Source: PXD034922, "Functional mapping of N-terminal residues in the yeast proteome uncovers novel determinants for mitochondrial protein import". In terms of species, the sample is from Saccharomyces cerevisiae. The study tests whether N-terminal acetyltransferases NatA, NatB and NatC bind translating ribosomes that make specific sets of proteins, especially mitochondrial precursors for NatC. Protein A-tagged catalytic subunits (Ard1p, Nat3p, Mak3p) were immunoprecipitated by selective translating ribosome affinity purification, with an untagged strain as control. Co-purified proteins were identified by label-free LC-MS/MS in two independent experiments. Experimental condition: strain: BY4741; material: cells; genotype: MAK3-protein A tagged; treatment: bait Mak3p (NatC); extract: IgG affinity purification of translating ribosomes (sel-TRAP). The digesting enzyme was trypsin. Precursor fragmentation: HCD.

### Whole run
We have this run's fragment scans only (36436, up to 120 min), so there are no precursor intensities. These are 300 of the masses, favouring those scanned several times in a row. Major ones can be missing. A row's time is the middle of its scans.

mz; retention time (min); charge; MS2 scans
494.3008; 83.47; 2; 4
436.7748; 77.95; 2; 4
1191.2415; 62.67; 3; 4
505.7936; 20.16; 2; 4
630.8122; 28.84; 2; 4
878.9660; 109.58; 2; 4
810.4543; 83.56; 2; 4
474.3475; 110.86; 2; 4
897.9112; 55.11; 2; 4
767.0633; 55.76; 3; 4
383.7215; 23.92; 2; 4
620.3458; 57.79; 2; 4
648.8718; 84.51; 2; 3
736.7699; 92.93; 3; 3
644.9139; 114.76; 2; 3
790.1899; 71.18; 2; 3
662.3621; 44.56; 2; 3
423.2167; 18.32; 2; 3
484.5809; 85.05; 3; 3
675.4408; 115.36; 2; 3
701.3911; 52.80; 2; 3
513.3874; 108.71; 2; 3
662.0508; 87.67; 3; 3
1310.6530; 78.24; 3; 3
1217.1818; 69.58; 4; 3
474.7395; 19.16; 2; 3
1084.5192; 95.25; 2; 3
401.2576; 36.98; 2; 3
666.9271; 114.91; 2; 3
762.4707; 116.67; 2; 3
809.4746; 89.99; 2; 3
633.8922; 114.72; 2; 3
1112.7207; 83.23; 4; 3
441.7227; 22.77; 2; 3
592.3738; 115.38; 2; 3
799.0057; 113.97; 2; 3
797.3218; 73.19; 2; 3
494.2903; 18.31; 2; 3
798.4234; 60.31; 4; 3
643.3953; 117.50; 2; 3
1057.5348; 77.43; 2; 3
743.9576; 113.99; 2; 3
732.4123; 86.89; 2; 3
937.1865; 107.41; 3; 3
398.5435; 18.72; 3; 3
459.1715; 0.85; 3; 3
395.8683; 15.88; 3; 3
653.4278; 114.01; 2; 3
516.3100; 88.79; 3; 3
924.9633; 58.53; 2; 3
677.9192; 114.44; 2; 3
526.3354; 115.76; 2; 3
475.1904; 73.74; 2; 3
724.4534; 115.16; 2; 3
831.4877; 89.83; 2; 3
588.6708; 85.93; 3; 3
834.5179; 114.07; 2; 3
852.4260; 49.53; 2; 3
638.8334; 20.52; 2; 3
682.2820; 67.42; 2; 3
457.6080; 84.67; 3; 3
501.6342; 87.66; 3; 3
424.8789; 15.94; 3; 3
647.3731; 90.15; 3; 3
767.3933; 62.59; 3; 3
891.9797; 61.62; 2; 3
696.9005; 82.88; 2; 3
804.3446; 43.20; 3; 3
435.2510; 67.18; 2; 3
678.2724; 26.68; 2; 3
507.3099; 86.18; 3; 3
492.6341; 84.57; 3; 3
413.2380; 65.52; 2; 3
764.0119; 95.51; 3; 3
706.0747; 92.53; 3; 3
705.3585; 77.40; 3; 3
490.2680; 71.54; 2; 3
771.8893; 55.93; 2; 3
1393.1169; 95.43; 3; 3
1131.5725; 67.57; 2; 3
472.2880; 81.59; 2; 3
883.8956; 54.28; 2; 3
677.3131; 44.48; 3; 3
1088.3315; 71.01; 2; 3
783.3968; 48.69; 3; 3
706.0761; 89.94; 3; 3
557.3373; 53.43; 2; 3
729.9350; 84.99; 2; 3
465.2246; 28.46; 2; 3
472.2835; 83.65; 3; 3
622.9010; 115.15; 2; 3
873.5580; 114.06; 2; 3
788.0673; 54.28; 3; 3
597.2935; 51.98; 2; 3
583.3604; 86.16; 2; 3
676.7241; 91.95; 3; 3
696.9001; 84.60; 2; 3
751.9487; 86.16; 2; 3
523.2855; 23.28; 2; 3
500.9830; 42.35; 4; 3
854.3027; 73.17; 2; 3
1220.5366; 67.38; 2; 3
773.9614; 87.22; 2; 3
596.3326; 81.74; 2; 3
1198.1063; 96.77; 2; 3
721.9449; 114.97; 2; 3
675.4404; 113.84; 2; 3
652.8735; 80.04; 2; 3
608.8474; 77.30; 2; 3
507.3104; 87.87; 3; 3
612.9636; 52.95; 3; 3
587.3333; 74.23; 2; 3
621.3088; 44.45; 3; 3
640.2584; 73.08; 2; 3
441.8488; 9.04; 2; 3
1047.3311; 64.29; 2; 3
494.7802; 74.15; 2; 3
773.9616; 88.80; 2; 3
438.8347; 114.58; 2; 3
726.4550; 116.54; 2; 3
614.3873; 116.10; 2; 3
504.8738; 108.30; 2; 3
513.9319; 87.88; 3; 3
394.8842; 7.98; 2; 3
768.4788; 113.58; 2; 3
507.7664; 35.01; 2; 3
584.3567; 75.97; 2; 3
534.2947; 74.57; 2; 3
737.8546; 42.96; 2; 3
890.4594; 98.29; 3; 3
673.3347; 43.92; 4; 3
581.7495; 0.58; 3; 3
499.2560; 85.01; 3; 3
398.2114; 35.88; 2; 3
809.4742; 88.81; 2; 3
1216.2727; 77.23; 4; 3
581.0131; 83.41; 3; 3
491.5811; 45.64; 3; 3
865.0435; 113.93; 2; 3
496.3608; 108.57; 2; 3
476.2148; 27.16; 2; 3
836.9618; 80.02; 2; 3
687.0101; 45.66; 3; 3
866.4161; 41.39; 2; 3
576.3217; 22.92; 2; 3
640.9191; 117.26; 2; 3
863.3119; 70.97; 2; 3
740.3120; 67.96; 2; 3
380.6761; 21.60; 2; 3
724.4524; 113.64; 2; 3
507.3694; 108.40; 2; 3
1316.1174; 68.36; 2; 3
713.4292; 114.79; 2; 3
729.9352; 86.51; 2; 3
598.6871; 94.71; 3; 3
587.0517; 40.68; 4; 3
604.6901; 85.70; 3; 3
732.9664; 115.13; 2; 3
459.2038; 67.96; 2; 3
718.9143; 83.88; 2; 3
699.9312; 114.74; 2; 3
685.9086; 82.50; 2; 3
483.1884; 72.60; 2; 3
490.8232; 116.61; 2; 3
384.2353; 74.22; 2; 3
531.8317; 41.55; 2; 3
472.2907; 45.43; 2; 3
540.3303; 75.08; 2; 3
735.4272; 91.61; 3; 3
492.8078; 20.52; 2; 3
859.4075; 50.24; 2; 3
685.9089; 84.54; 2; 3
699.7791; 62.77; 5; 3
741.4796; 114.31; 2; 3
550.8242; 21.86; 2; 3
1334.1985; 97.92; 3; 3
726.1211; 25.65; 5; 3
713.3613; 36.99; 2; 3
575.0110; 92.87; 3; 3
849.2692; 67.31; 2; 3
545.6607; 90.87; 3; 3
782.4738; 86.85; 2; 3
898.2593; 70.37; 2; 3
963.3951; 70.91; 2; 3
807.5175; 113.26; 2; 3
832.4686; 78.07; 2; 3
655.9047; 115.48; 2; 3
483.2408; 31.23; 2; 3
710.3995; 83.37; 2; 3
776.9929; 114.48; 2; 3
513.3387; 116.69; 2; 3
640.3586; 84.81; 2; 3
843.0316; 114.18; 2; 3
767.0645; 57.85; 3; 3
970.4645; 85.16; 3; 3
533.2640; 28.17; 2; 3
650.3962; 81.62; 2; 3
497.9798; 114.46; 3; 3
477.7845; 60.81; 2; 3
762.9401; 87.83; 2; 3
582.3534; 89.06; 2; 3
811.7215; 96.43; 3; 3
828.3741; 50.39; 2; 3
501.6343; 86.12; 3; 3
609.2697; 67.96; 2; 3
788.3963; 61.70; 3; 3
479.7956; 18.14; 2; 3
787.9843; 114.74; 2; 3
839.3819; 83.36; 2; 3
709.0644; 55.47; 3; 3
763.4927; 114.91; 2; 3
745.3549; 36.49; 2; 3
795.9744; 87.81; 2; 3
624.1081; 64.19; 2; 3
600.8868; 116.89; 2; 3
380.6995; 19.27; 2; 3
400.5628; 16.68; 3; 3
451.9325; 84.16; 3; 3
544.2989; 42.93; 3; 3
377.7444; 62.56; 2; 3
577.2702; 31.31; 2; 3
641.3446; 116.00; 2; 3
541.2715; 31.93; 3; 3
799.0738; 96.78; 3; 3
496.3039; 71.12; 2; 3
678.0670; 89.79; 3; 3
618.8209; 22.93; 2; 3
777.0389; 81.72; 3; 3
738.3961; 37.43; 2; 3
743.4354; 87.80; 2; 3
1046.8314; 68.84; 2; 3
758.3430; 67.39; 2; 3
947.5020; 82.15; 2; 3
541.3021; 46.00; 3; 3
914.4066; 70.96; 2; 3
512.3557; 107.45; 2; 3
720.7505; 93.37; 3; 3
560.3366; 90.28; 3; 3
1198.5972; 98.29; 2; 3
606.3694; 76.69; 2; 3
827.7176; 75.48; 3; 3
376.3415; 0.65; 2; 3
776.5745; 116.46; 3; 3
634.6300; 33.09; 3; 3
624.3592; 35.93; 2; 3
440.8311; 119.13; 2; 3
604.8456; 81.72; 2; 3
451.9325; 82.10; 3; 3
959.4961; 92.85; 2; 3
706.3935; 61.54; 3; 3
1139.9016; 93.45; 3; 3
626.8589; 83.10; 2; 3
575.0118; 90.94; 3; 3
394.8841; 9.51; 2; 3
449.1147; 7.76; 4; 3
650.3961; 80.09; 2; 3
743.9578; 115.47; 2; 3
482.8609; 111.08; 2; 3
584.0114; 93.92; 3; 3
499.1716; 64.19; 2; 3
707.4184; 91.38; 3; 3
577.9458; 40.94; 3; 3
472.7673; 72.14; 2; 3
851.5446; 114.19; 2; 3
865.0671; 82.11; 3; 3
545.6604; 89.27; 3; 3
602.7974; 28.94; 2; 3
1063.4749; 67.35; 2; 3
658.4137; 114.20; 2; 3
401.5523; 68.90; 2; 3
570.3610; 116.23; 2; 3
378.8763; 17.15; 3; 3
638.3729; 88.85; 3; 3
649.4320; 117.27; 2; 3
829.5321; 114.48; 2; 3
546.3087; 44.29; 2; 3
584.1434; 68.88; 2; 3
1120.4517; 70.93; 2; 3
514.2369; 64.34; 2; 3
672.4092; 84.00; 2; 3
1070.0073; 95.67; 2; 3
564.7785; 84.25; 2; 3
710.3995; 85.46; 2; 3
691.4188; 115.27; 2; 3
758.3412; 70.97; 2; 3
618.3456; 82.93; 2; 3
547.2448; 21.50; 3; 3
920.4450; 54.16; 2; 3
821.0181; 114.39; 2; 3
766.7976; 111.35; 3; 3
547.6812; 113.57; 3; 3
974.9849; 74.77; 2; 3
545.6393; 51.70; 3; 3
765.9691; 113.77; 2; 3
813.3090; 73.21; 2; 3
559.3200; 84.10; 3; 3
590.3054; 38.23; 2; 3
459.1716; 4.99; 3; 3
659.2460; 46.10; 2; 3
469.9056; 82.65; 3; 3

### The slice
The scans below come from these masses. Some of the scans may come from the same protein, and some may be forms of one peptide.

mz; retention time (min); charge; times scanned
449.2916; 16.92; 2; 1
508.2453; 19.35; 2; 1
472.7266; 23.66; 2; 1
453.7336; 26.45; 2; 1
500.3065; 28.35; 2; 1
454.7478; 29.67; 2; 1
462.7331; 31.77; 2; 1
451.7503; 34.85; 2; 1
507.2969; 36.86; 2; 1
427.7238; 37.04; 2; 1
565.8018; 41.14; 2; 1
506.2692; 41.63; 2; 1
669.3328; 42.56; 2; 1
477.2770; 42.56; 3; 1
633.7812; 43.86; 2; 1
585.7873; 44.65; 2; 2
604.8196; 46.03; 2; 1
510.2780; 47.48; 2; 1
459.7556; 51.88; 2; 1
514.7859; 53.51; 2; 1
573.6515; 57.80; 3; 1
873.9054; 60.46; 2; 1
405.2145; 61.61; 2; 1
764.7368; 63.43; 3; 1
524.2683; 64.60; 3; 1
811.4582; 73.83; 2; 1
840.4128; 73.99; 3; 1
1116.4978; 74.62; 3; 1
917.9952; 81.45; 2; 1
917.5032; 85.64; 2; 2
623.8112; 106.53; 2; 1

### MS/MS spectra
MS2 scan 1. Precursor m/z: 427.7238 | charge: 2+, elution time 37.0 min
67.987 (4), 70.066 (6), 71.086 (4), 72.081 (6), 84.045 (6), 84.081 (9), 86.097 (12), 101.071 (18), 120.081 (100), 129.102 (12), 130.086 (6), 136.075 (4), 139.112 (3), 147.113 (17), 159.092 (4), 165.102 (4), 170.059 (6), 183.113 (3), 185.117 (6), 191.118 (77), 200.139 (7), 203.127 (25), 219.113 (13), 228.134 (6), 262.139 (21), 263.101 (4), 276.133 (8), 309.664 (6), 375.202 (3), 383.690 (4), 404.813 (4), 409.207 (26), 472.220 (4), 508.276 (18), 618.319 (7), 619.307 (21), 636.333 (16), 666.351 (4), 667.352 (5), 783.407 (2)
Possible peptides:
#1 AFQVFDK: near certain
Source protein: Myosin light chain 1 (MLC1, P53141)
Fragment matches: Imm-F at 120.081, a2 at 191.118, y3 at 409.207, y5-NH3 at 619.307, y2 at 262.139, y4 at 508.276, Imm-Q at 101.071, y1 at 147.113, y5 at 636.333, b2 at 219.113, y1-H2O at 129.102, Imm-K-NH3 at 84.081, int FQ at 276.133, y5-H2O at 618.319, int QV-CO at 200.139, Imm-Q-NH3 at 84.045, int QV at 228.134, Imm-V at 72.081, y1-NH3 at 130.086, y5-H2O(2+) at 309.664, y6-NH3(2+) at 383.690, int FD at 263.101, int FQV at 375.202, y6 at 783.407

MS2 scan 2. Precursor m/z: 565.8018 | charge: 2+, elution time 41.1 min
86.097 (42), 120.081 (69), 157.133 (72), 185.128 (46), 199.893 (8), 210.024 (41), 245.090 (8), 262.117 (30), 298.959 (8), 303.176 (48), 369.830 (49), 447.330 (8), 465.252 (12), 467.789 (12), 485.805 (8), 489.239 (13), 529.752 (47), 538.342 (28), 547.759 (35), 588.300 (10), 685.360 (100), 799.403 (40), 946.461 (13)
Possible peptides:
#1 ALFNPVADQR: near certain
Source protein: Translation machinery-associated protein 46 (TMA46, Q12000)
Fragment matches: y6 at 685.360, a2 at 157.133, Imm-F at 120.081, y2 at 303.176, b2 at 185.128, Imm-L/I at 86.097, y7 at 799.403, int FN at 262.117, y4 at 489.239

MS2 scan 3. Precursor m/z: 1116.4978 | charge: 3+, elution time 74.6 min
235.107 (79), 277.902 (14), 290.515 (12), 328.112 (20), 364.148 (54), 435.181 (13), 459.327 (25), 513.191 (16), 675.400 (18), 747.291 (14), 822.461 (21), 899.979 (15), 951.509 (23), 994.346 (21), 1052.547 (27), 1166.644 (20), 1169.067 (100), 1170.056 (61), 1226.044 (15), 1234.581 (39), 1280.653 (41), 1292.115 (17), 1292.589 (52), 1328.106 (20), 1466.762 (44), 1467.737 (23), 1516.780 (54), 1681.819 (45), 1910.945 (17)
Possible peptides:
#1 SFETDNADMPDDVTQGSAWDLTEFTDALKK: very likely
Source protein: Translation machinery-associated protein 46 (TMA46, Q12000)
Fragment matches: y21(2+) at 1169.067, b2 at 235.107, b3 at 364.148, y15 at 1681.819, y12 at 1466.762, y11 at 1280.653, y22(2+) at 1234.581, y9 at 1052.547, y4 at 459.327, y8 at 951.509, b9-NH3 at 994.346, y7 at 822.461, int PDD at 328.112, y6 at 675.400, y17 at 1910.945, y23(2+) at 1292.115, y22-NH3(2+) at 1226.044, b7-H2O at 747.291

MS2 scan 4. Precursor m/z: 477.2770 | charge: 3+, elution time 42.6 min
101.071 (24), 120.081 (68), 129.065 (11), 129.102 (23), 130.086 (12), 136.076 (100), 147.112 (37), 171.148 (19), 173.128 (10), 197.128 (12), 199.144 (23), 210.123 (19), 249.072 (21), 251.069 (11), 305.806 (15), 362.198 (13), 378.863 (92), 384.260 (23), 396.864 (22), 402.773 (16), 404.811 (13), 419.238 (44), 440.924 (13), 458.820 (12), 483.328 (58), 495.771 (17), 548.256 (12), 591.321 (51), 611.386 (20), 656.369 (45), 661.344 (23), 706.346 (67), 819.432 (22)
Possible peptides:
#1 KAAIVQIDATPFR: near certain
Source protein: Small ribosomal subunit protein eS8A (RPS8A, P0CX39)
Fragment matches: Imm-F at 120.081, y6 at 706.346, b5 at 483.328, y5 at 591.321, y3 at 419.238, Imm-Q at 101.071, b4 at 384.260, y7 at 819.432, b6 at 611.386, y3(2+) at 210.123

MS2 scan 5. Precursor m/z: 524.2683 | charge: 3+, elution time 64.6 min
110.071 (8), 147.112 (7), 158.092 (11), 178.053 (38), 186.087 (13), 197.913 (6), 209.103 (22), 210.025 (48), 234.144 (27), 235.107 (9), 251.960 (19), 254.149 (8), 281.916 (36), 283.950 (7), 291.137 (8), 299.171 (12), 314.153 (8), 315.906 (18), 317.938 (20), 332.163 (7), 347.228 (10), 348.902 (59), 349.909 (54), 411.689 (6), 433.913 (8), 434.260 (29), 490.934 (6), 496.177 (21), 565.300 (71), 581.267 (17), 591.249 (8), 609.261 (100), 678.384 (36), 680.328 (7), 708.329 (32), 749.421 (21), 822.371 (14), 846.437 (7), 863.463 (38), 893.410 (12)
Possible peptides:
#1 HLDAKLSTPGAM(+15.99)GEK: toss-up
Source protein: Protein HOL1 (HOL1, P53389), if the peptide is right
Fragment matches: b5 at 565.300, b6 at 678.384, y9 at 893.410, y6-NH3 at 591.249, Imm-H at 110.071, y1 at 147.112

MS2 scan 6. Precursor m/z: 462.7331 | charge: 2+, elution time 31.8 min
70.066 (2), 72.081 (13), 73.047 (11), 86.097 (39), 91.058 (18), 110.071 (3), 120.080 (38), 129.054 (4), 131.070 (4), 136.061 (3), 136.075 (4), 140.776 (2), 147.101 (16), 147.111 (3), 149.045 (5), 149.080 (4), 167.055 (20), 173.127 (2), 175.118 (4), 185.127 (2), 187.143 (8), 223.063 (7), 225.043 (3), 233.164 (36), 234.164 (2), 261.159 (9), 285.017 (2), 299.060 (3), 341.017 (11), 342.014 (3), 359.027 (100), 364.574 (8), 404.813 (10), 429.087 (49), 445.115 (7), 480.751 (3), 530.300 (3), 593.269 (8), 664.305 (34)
Possible peptides: no peptide assigned

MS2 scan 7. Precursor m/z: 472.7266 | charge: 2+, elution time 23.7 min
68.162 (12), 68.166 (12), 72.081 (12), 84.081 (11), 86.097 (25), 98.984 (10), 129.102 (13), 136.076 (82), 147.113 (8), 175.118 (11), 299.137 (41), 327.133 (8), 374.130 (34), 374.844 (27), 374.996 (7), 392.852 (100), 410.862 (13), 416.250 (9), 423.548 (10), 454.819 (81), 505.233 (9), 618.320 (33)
Possible peptides:
#1 YYLTNDR: very likely
Source protein: DNA polymerase epsilon subunit B (DPB2, P24482)
Fragment matches: Imm-Y at 136.076, a2 at 299.137, y5 at 618.320, Imm-L/I at 86.097, y1 at 175.118, y4 at 505.233, b2 at 327.133

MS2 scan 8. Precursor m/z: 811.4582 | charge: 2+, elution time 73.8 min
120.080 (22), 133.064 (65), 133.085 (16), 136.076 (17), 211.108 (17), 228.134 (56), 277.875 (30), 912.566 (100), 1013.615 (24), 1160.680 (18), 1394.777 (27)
Possible peptides:
#1 VQYAFTPGFPLIIR: very likely
Source protein: Serine/threonine-protein kinase PKH2 (PKH2, Q12236)
Fragment matches: y8 at 912.566, b2 at 228.134, y12 at 1394.777, y9 at 1013.615, Imm-F at 120.080, y10 at 1160.680, Imm-Y at 136.076, b2-NH3 at 211.108

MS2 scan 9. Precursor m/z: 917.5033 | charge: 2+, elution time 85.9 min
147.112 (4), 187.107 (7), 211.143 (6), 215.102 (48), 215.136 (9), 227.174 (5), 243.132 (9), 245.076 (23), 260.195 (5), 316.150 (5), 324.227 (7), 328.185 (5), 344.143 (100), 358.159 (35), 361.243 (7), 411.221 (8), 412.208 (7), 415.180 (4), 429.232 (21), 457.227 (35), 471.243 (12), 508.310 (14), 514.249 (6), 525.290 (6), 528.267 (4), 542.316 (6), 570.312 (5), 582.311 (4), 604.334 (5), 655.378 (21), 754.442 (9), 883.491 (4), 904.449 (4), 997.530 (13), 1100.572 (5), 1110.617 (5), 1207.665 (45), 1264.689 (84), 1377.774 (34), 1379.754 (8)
Possible peptides:
#1 VDEILGPLNEVFFTIK: near certain
Source protein: H/ACA ribonucleoprotein complex subunit GAR1 (GAR1, P28007)
Fragment matches: b3 at 344.143, y11 at 1264.689, b2 at 215.102, y10 at 1207.665, b4 at 457.227, int DEI at 358.159, y12 at 1377.774, int DE at 245.076, a4 at 429.232, y5 at 655.378, y4 at 508.310, y8 at 997.530, int DEIL at 471.243, y6 at 754.442, int TI at 215.136, int EI at 243.132, y3 at 361.243, a2 at 187.107, int PL at 211.143, a5 at 542.316, int IL at 227.174, a3 at 316.150, y10(2+) at 604.334, b5 at 570.312, y2 at 260.195, y9 at 1110.617, y7 at 883.491, y1 at 147.112

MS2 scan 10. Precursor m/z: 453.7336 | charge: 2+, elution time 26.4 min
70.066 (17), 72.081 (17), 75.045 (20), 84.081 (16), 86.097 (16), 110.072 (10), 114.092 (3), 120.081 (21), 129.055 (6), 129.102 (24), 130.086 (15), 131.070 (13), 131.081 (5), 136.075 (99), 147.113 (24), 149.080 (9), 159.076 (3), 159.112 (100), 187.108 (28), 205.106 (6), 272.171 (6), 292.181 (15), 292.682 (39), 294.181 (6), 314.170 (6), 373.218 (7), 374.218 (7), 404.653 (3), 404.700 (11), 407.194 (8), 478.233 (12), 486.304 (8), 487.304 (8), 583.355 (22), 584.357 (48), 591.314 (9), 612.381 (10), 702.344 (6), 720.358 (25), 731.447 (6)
Possible peptides:
#1 SVEIAMEK: near certain
Source protein: General negative regulator of transcription subunit 3 (NOT3, P06102)
Fragment matches: a2 at 159.112, b2 at 187.108, y6 at 720.358, y1-H2O at 129.102, y1 at 147.113, Imm-V at 72.081, Imm-L/I at 86.097, Imm-K-NH3 at 84.081, y1-NH3 at 130.086, y4 at 478.233, y5 at 591.314, y3 at 407.194, int EIA at 314.170, y6-H2O at 702.344

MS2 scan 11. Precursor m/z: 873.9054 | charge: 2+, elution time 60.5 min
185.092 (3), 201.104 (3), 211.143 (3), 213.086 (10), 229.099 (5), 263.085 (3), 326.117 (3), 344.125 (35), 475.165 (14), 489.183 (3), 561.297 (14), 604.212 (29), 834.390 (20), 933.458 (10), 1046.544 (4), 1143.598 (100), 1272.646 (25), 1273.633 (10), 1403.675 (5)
Possible peptides:
#1 DPMMEPIVSADGLSER: near certain
Source protein: General negative regulator of transcription subunit 2 (CDC36, P06100)
Fragment matches: y11 at 1143.598, b3 at 344.125, b5 at 604.212, y12 at 1272.646, y8 at 834.390, y5 at 561.297, b4 at 475.165, b2 at 213.086, y9 at 933.458, y13 at 1403.675, int PM at 229.099, y10 at 1046.544, int PM-CO at 201.104, b3-H2O at 326.117, int PMME at 489.183, int PI at 211.143, a2 at 185.092, int MM at 263.085

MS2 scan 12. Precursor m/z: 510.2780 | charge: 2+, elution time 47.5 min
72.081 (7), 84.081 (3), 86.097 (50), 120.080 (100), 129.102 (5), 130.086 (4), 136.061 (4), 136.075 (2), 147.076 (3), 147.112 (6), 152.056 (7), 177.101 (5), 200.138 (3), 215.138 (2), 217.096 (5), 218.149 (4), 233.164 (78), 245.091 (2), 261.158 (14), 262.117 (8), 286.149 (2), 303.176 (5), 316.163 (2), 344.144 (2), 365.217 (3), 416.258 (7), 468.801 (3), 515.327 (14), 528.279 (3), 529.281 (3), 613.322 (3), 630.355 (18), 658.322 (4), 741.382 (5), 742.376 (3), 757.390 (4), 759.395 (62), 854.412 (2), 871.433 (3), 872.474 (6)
Possible peptides:
#1 FIEDVLRQ: near certain
Source protein: Myosin light chain 1 (MLC1, P53141)
Fragment matches: Imm-F at 120.080, a2 at 233.164, y6 at 759.395, Imm-L/I at 86.097, y5 at 630.355, b2 at 261.158, y4 at 515.327, Imm-V at 72.081, y3 at 416.258, y7 at 872.474, y6-H2O at 741.382, y2 at 303.176, y6-NH3 at 742.376, y5-NH3 at 613.322, y1 at 147.076, y2-NH3 at 286.149, int EDV at 344.144

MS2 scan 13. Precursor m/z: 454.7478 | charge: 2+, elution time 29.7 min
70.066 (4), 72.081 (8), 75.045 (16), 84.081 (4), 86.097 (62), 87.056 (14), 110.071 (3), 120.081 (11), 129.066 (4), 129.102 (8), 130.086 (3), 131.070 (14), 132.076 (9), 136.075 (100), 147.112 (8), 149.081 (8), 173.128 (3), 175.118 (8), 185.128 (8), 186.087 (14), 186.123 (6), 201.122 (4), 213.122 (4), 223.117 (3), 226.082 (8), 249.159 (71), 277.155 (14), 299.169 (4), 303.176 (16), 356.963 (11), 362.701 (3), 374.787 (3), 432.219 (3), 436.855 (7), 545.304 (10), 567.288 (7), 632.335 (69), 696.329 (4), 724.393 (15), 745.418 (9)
Possible peptides:
#1 YLSLEQR: very likely
Source protein: General negative regulator of transcription subunit 3 (NOT3, P06102)
Fragment matches: Imm-Y at 136.075, a2 at 249.159, y5 at 632.335, Imm-L/I at 86.097, y2 at 303.176, b2 at 277.155, y4 at 545.304, y6 at 745.418, y1 at 175.118, int LS at 201.122, int LS-CO at 173.128, y3 at 432.219

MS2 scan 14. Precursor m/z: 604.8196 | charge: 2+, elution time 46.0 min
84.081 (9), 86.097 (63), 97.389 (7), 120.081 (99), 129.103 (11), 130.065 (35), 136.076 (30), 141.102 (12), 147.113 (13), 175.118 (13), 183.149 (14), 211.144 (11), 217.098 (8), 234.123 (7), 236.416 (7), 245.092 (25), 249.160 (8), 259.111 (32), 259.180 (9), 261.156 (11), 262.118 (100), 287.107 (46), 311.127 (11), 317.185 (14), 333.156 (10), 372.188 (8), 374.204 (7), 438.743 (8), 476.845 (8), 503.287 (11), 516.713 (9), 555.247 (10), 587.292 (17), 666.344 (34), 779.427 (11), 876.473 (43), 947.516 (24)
Possible peptides:
#1 FNAPIYLENK: near certain
Source protein: H/ACA ribonucleoprotein complex subunit GAR1 (GAR1, P28007)
Fragment matches: b2 at 262.118, Imm-F at 120.081, Imm-L/I at 86.097, y7 at 876.473, y5 at 666.344, Imm-Y at 136.076, b2-NH3 at 245.092, y8 at 947.516, int PI-CO at 183.149, y1 at 147.113, y2 at 261.156, y1-H2O at 129.103, y4 at 503.287, int PI at 211.144, y6 at 779.427, b3 at 333.156, Imm-K-NH3 at 84.081, y7(2+) at 438.743, y3-H2O at 372.188, a2 at 234.123, int PIY at 374.204

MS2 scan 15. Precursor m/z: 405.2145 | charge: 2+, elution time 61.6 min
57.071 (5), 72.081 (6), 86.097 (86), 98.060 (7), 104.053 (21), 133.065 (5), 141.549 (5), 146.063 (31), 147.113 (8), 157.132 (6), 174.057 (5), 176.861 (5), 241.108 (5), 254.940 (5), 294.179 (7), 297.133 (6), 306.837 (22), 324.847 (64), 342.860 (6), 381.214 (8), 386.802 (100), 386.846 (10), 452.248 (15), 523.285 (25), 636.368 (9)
Possible peptides:
#1 (+42.01)-MLAASFK: near certain
Source protein: Pyruvate dehydrogenase E1 component subunit alpha, mitochondrial (PDA1, P16387)
Fragment matches: Imm-L/I at 86.097, a1 at 146.063, y5 at 523.285, Imm-M at 104.053, y4 at 452.248, y6 at 636.368, y1 at 147.113, y3 at 381.214, y2 at 294.179, b1 at 174.057

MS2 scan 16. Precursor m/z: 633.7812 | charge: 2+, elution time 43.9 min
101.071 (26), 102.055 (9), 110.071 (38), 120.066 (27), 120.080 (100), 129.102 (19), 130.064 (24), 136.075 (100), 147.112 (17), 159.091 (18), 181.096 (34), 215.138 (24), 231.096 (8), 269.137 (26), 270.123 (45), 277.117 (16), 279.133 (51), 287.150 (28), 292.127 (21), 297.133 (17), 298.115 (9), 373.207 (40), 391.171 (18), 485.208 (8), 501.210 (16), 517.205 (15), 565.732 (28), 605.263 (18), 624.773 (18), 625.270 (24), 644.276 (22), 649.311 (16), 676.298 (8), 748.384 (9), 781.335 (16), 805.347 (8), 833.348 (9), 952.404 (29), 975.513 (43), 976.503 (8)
Possible peptides:
#1 QWFEAHYGQT: near certain
Source protein: Small ribosomal subunit protein eS8A (RPS8A, P0CX39)
Fragment matches: Imm-F at 120.080, Imm-Y at 136.075, Imm-H at 110.071, y8 at 952.404, a2 at 287.150, b9-NH3(2+) at 565.732, y1 at 120.066, a1 at 101.071, precursor-NH3(2+) at 625.270, b5-H2O at 644.276, precursor-H2O(2+) at 624.773, y5 at 605.263, b6-H2O(2+) at 391.171, Imm-W at 159.091, b2-H2O at 297.133, int FE at 277.117, b8-H2O(2+) at 501.210, b6-H2O at 781.335, y1-H2O at 102.055, b2-NH3 at 298.115, y6 at 676.298, y2-NH3 at 231.096, int FEAH at 485.208, y7 at 805.347

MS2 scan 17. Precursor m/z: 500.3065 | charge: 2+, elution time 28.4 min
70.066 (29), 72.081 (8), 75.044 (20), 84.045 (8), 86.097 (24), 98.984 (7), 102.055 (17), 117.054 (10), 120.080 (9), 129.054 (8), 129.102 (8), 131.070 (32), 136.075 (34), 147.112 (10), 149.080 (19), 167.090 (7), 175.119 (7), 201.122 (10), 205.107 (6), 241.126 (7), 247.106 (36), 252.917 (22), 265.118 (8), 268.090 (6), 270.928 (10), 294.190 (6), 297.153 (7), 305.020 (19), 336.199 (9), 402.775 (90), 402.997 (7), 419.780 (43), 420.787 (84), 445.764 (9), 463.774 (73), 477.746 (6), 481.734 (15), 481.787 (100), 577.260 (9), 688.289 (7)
Possible peptides: no reliable match

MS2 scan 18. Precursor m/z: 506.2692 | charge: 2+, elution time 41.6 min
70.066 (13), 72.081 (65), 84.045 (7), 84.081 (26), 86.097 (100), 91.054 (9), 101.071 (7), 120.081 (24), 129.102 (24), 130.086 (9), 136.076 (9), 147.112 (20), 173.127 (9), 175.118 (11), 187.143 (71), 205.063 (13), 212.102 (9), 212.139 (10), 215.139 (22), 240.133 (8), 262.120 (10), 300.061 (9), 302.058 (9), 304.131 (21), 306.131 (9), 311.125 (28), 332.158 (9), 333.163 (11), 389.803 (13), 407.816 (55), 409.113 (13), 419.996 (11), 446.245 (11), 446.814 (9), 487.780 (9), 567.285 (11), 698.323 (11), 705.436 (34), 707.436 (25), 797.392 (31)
Possible peptides:
#1 TIVMTSFGR: likely
Source protein: Serine/threonine-protein kinase PKH2 (PKH2, Q12236), if the peptide is right
Fragment matches: Imm-L/I at 86.097, a2 at 187.143, Imm-V at 72.081, y7 at 797.392, Imm-F at 120.081, b2 at 215.139, y6 at 698.323, y5 at 567.285, y1 at 175.118

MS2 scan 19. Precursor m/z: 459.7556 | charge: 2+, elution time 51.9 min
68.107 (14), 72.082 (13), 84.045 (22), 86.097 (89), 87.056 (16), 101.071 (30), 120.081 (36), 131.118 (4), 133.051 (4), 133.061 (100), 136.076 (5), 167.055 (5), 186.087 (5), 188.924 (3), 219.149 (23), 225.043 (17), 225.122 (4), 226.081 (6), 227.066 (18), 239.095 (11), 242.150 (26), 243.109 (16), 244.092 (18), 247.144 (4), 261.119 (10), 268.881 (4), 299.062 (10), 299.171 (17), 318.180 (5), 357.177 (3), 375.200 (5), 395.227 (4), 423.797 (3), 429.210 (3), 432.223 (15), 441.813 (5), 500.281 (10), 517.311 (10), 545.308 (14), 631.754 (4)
Possible peptides:
#1 YPIQIER: likely
Source protein: Lactoylglutathione lyase (GLO1, A6ZM59), if the peptide is right
Fragment matches: Imm-L/I at 86.097, Imm-Q at 101.071, Imm-E-H2O at 84.045, b2-H2O at 243.109, y4 at 545.308, b2 at 261.119, Imm-Y at 136.076

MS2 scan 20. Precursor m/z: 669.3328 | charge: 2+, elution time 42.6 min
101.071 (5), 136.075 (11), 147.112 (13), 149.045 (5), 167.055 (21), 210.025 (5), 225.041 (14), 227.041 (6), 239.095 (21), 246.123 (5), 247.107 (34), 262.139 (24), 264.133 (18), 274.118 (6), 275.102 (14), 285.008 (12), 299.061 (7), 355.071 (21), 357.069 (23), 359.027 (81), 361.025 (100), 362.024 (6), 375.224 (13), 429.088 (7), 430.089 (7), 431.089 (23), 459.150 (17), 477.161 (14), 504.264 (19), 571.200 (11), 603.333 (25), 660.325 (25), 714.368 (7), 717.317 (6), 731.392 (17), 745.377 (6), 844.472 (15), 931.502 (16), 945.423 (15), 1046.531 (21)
Possible peptides:
#1 QYDSLQVEIDK: near certain
Source protein: General negative regulator of transcription subunit 3 (NOT3, P06102)
Fragment matches: precursor-H2O(2+) at 660.325, y5 at 603.333, y2 at 262.139, y9 at 1046.531, y4 at 504.264, a2 at 264.133, y6 at 731.392, y8 at 931.502, b8-H2O at 945.423, y7 at 844.472, b4-NH3 at 477.161, b2-NH3 at 275.102, y1 at 147.112, y3 at 375.224, Imm-Y at 136.075, y6-NH3 at 714.368, b2-H2O at 274.118, b6-H2O at 717.317, a1 at 101.071

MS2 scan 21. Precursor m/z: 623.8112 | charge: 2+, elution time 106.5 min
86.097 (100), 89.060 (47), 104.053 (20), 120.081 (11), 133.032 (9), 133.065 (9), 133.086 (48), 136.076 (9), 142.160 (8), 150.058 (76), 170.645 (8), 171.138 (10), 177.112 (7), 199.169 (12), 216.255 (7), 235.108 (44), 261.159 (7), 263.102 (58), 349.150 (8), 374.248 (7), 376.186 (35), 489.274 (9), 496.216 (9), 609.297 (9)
Possible peptides:
#1 DFLLFYNAIM: very likely
Source protein: General negative regulator of transcription subunit 2 (CDC36, P06100)
Fragment matches: Imm-L/I at 86.097, y1 at 150.058, b2 at 263.102, a2 at 235.108, b3 at 376.186, Imm-M at 104.053, Imm-F at 120.081, b4 at 489.274, Imm-Y at 136.076, int FYNA at 496.216, int YNA at 349.150, int FL at 261.159

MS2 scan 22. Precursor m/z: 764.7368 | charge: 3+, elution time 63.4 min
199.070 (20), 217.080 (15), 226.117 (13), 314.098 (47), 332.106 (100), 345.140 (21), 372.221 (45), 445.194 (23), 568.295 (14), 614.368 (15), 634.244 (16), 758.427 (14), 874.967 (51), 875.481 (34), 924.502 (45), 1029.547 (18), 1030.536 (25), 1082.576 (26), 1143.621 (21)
Possible peptides:
#1 DTDIVPIDELVKEPDQLPQK: very likely
Source protein: DNA polymerase epsilon subunit B (DPB2, P24482)
Fragment matches: b3 at 332.106, y15(2+) at 874.967, b3-H2O at 314.098, y3 at 372.221, y16(2+) at 924.502, y9 at 1082.576, b4 at 445.194, b2-H2O at 199.070, y18-H2O(2+) at 1029.547, b2 at 217.080, int PIDEL at 568.295, int PQ at 226.117

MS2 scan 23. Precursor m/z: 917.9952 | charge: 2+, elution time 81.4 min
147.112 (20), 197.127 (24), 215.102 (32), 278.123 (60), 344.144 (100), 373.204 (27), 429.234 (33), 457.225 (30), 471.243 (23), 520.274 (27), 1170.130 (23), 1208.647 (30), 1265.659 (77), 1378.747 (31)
Relative to scan 9, the neutral mass is about 0.98 Da heavier. Shared peaks include that scan's b2, b3, b4 and y1. Shifted by that mass: scan 9's y10 to 1208.647, y11 to 1265.659, y12 to 1378.747.
Possible peptides:
#1 VDEILGPLN(+0.98)EVFFTIK: likely
Source protein: H/ACA ribonucleoprotein complex subunit GAR1 (GAR1, P28007), if the peptide is right
Fragment matches: b3 at 344.144, y11 at 1265.659, a4 at 429.234, b2 at 215.102, y12 at 1378.747, y10 at 1208.647, b4 at 457.225, int DEIL at 471.243, y1 at 147.112

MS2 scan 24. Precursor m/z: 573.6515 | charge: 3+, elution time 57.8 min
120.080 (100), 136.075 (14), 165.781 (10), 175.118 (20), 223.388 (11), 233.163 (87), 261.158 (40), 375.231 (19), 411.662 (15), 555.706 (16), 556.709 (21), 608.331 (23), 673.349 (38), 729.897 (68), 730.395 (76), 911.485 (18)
Possible peptides:
#1 FLIMFRPPVQDTVR: very likely
Source protein: Pre-tRNA-processing protein PTA1 (PTA1, Q01329)
Fragment matches: Imm-F at 120.080, a2 at 233.163, y12(2+) iso1 at 730.395, y12(2+) at 729.897, b2 at 261.158, y11(2+) at 673.349, y1 at 175.118, y3 at 375.231, y8 at 911.485

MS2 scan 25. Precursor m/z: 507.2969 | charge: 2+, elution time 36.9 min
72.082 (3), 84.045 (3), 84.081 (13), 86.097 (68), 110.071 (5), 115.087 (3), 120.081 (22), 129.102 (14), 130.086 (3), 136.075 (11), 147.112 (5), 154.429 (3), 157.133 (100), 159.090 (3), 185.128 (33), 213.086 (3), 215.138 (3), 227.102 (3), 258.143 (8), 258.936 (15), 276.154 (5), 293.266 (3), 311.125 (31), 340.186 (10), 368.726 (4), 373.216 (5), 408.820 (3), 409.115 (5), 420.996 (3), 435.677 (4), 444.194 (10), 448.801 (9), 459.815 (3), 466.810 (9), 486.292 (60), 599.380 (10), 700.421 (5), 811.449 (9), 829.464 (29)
Possible peptides:
#1 AIETIPIEK: near certain
Source protein: mRNA-binding protein PUF3 (PUF3, Q07807)
Fragment matches: a2 at 157.133, Imm-L/I at 86.097, y4 at 486.292, b2 at 185.128, y7 at 829.464, y1-H2O at 129.102, Imm-K-NH3 at 84.081, int PIE at 340.186, y5 at 599.380, y7-H2O at 811.449, y2-H2O at 258.143, y1 at 147.112, y6 at 700.421, y2 at 276.154, Imm-E-H2O at 84.045, y1-NH3 at 130.086, int TI at 215.138

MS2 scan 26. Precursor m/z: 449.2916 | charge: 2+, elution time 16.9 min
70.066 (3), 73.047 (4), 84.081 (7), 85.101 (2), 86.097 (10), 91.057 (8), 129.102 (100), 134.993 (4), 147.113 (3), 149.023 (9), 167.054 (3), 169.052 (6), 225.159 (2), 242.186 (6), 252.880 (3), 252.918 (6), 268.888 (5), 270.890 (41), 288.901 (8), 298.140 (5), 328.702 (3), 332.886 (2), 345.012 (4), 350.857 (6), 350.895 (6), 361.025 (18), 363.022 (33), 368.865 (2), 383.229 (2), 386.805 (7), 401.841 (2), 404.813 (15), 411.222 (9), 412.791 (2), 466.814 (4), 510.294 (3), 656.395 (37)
Possible peptides: unidentified

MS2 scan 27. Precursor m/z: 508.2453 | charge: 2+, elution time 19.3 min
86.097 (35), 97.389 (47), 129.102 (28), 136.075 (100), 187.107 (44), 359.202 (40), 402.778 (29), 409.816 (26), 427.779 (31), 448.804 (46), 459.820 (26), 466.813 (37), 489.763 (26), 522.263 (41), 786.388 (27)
Possible peptides:
#1 QTTYYPSR: very likely
Source protein: Protein NAM8 (NAM8, Q00539)
Fragment matches: Imm-Y at 136.075, y4 at 522.263, y3 at 359.202, y6 at 786.388

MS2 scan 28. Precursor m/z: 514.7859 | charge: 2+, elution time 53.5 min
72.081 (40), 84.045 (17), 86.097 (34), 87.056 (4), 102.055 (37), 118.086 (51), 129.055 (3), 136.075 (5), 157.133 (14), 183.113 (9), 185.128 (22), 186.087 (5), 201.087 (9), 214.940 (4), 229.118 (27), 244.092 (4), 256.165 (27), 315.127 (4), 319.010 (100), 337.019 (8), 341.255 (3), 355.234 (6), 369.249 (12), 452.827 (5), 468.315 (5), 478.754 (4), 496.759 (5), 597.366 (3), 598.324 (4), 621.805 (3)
Possible peptides:
#1 LAALVENAEV: near certain
Source protein: mRNA-binding protein PUF3 (PUF3, Q07807)
Fragment matches: y1 at 118.086, Imm-V at 72.081, Imm-E at 102.055, Imm-L/I at 86.097, y2-H2O at 229.118, b3 at 256.165, b2 at 185.128, Imm-E-H2O at 84.045, a2 at 157.133, b4 at 369.249, int AE at 201.087, int AALV at 355.234, b5 at 468.315, int NA at 186.087, Imm-N at 87.056, int EN at 244.092, int ENA at 315.127, a4 at 341.255, b6 at 597.366

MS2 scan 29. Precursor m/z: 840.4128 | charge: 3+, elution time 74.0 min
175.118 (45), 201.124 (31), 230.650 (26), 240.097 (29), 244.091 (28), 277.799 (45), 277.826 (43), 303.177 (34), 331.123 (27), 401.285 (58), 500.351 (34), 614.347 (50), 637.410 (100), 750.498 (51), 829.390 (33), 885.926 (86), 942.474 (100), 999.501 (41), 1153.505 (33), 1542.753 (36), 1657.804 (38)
Possible peptides:
#1 SSSSSSILLDDDDSSSWLHVLIR: very likely
Source protein: Pre-tRNA-processing protein PTA1 (PTA1, Q01329)
Fragment matches: y16(2+) at 942.474, y5 at 637.410, y15(2+) at 885.926, y3 at 401.285, y6 at 750.498, y1 at 175.118, y13 at 1542.753, y4 at 500.351, y14(2+) at 829.390, int SI at 201.124, b3-H2O at 244.091, b4-H2O at 331.123

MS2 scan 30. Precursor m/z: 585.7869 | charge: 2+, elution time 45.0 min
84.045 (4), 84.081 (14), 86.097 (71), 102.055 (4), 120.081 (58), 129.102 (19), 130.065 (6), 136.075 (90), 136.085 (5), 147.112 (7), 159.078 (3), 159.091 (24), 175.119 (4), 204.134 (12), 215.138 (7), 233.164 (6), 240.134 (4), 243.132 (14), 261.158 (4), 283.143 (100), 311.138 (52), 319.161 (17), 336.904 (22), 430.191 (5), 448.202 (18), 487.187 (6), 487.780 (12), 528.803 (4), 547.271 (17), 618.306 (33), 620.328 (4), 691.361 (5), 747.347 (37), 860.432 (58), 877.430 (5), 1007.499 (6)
Possible peptides:
#1 YFIEAVEN(+0.98)GK: near certain
Source protein: Translation machinery-associated protein 46 (TMA46, Q12000)
Fragment matches: a2 at 283.143, Imm-Y at 136.075, Imm-L/I at 86.097, Imm-F at 120.081, y8 at 860.432, b2 at 311.138, y7 at 747.347, y6 at 618.306, y1-H2O at 129.102, y4 at 448.202, y5 at 547.271, y3 at 319.161, Imm-K-NH3 at 84.081, int IE at 243.132, y2 at 204.134, y1 at 147.112, int IE-CO at 215.138, int FI-CO at 233.164, y9 at 1007.499, y4-H2O at 430.191, Imm-E-H2O at 84.045, Imm-E at 102.055, int FI at 261.158

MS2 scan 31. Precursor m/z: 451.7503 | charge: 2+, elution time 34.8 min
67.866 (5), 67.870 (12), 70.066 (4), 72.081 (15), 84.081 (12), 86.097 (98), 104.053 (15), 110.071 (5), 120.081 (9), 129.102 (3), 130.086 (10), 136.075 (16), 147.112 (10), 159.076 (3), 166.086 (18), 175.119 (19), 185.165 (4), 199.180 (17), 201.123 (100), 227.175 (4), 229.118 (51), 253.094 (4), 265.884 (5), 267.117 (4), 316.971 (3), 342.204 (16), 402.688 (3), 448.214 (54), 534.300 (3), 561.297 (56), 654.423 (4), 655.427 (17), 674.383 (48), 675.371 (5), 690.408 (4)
Possible peptides:
#1 DIIIGSER: very likely
Source protein: General negative regulator of transcription subunit 3 (NOT3, P06102)
Fragment matches: a2 at 201.123, Imm-L/I at 86.097, y5 at 561.297, y4 at 448.214, b2 at 229.118, y6 at 674.383, y1 at 175.119, int II-CO at 199.180, b3 at 342.204, int II at 227.175

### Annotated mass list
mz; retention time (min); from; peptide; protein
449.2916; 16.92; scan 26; unknown; -
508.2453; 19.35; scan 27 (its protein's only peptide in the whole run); QTTYYPSR; NAM8 (rests on one peptide)
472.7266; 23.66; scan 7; YYLTNDR; DPB2
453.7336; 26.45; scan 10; SVEIAMEK; NOT3
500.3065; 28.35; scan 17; unknown; -
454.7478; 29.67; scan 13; YLSLEQR; NOT3
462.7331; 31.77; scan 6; unknown; -
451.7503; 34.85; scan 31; DIIIGSER; NOT3
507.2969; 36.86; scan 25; AIETIPIEK; PUF3
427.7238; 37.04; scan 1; AFQVFDK; MLC1
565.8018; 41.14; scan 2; ALFNPVADQR; TMA46
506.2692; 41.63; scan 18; TIVMTSFGR (uncertain); PKH2, if the peptide is right
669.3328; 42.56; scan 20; QYDSLQVEIDK; NOT3
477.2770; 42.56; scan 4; KAAIVQIDATPFR; RPS8A
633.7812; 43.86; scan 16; QWFEAHYGQT; RPS8A
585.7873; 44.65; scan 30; YFIEAVEN(+0.98)GK; TMA46
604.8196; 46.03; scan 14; FNAPIYLENK; GAR1
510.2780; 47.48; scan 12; FIEDVLRQ; MLC1
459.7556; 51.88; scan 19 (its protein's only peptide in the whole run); YPIQIER (uncertain); GLO1, if the peptide is right (rests on one peptide)
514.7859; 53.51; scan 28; LAALVENAEV; PUF3
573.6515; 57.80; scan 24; FLIMFRPPVQDTVR; PTA1
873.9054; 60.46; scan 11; DPMMEPIVSADGLSER; CDC36
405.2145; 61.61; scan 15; (+42.01)-MLAASFK; PDA1
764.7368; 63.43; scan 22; DTDIVPIDELVKEPDQLPQK; DPB2
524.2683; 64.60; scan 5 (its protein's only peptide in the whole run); HLDAKLSTPGAM(+15.99)GEK (only a guess); HOL1, if the peptide is right (rests on one peptide)
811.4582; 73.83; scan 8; VQYAFTPGFPLIIR; PKH2
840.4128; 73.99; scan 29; SSSSSSILLDDDDSSSWLHVLIR; PTA1
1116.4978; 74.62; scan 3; SFETDNADMPDDVTQGSAWDLTEFTDALKK; TMA46
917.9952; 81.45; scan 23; VDEILGPLN(+0.98)EVFFTIK (uncertain); GAR1, if the peptide is right
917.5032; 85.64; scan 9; VDEILGPLNEVFFTIK; GAR1
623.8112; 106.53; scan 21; DFLLFYNAIM; CDC36

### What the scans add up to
- Scans 1 and 12: 2 peptides of Myosin light chain 1 (MLC1, P53141). These scans cover residues 89-95 and 142-149 of its 149 residues.
- Scans 2, 3 and 30: 3 peptides of Translation machinery-associated protein 46 (TMA46, Q12000). These scans cover residues 72-81, 166-175 and 285-314 of its 345 residues.
- Scans 4 and 16: 2 peptides of Small ribosomal subunit protein eS8A (RPS8A, P0CX39). These scans cover residues 98-120 of its 200 residues.
- Scans 7 and 22: 2 peptides of DNA polymerase epsilon subunit B (DPB2, P24482). These scans cover residues 222-228 and 576-595 of its 689 residues.
- Scans 9 and 14: 2 peptides of H/ACA ribonucleoprotein complex subunit GAR1 (GAR1, P28007). These scans cover residues 63-72 and 78-93 of its 205 residues. Scan 23 may belong here too.
- Scans 10, 13, 20 and 31: 4 peptides of General negative regulator of transcription subunit 3 (NOT3, P06102). These scans cover residues 83-90, 138-148, 584-590 and 677-684 of its 836 residues.
- Scans 11 and 21: 2 peptides of General negative regulator of transcription subunit 2 (CDC36, P06100). These scans cover residues 150-165 and 182-191 of its 191 residues.
- Scans 24 and 29: 2 peptides of Pre-tRNA-processing protein PTA1 (PTA1, Q01329). These scans cover residues 610-632 and 747-760 of its 785 residues.
- Scans 25 and 28: 2 peptides of mRNA-binding protein PUF3 (PUF3, Q07807). These scans cover residues 667-675 and 870-879 of its 879 residues.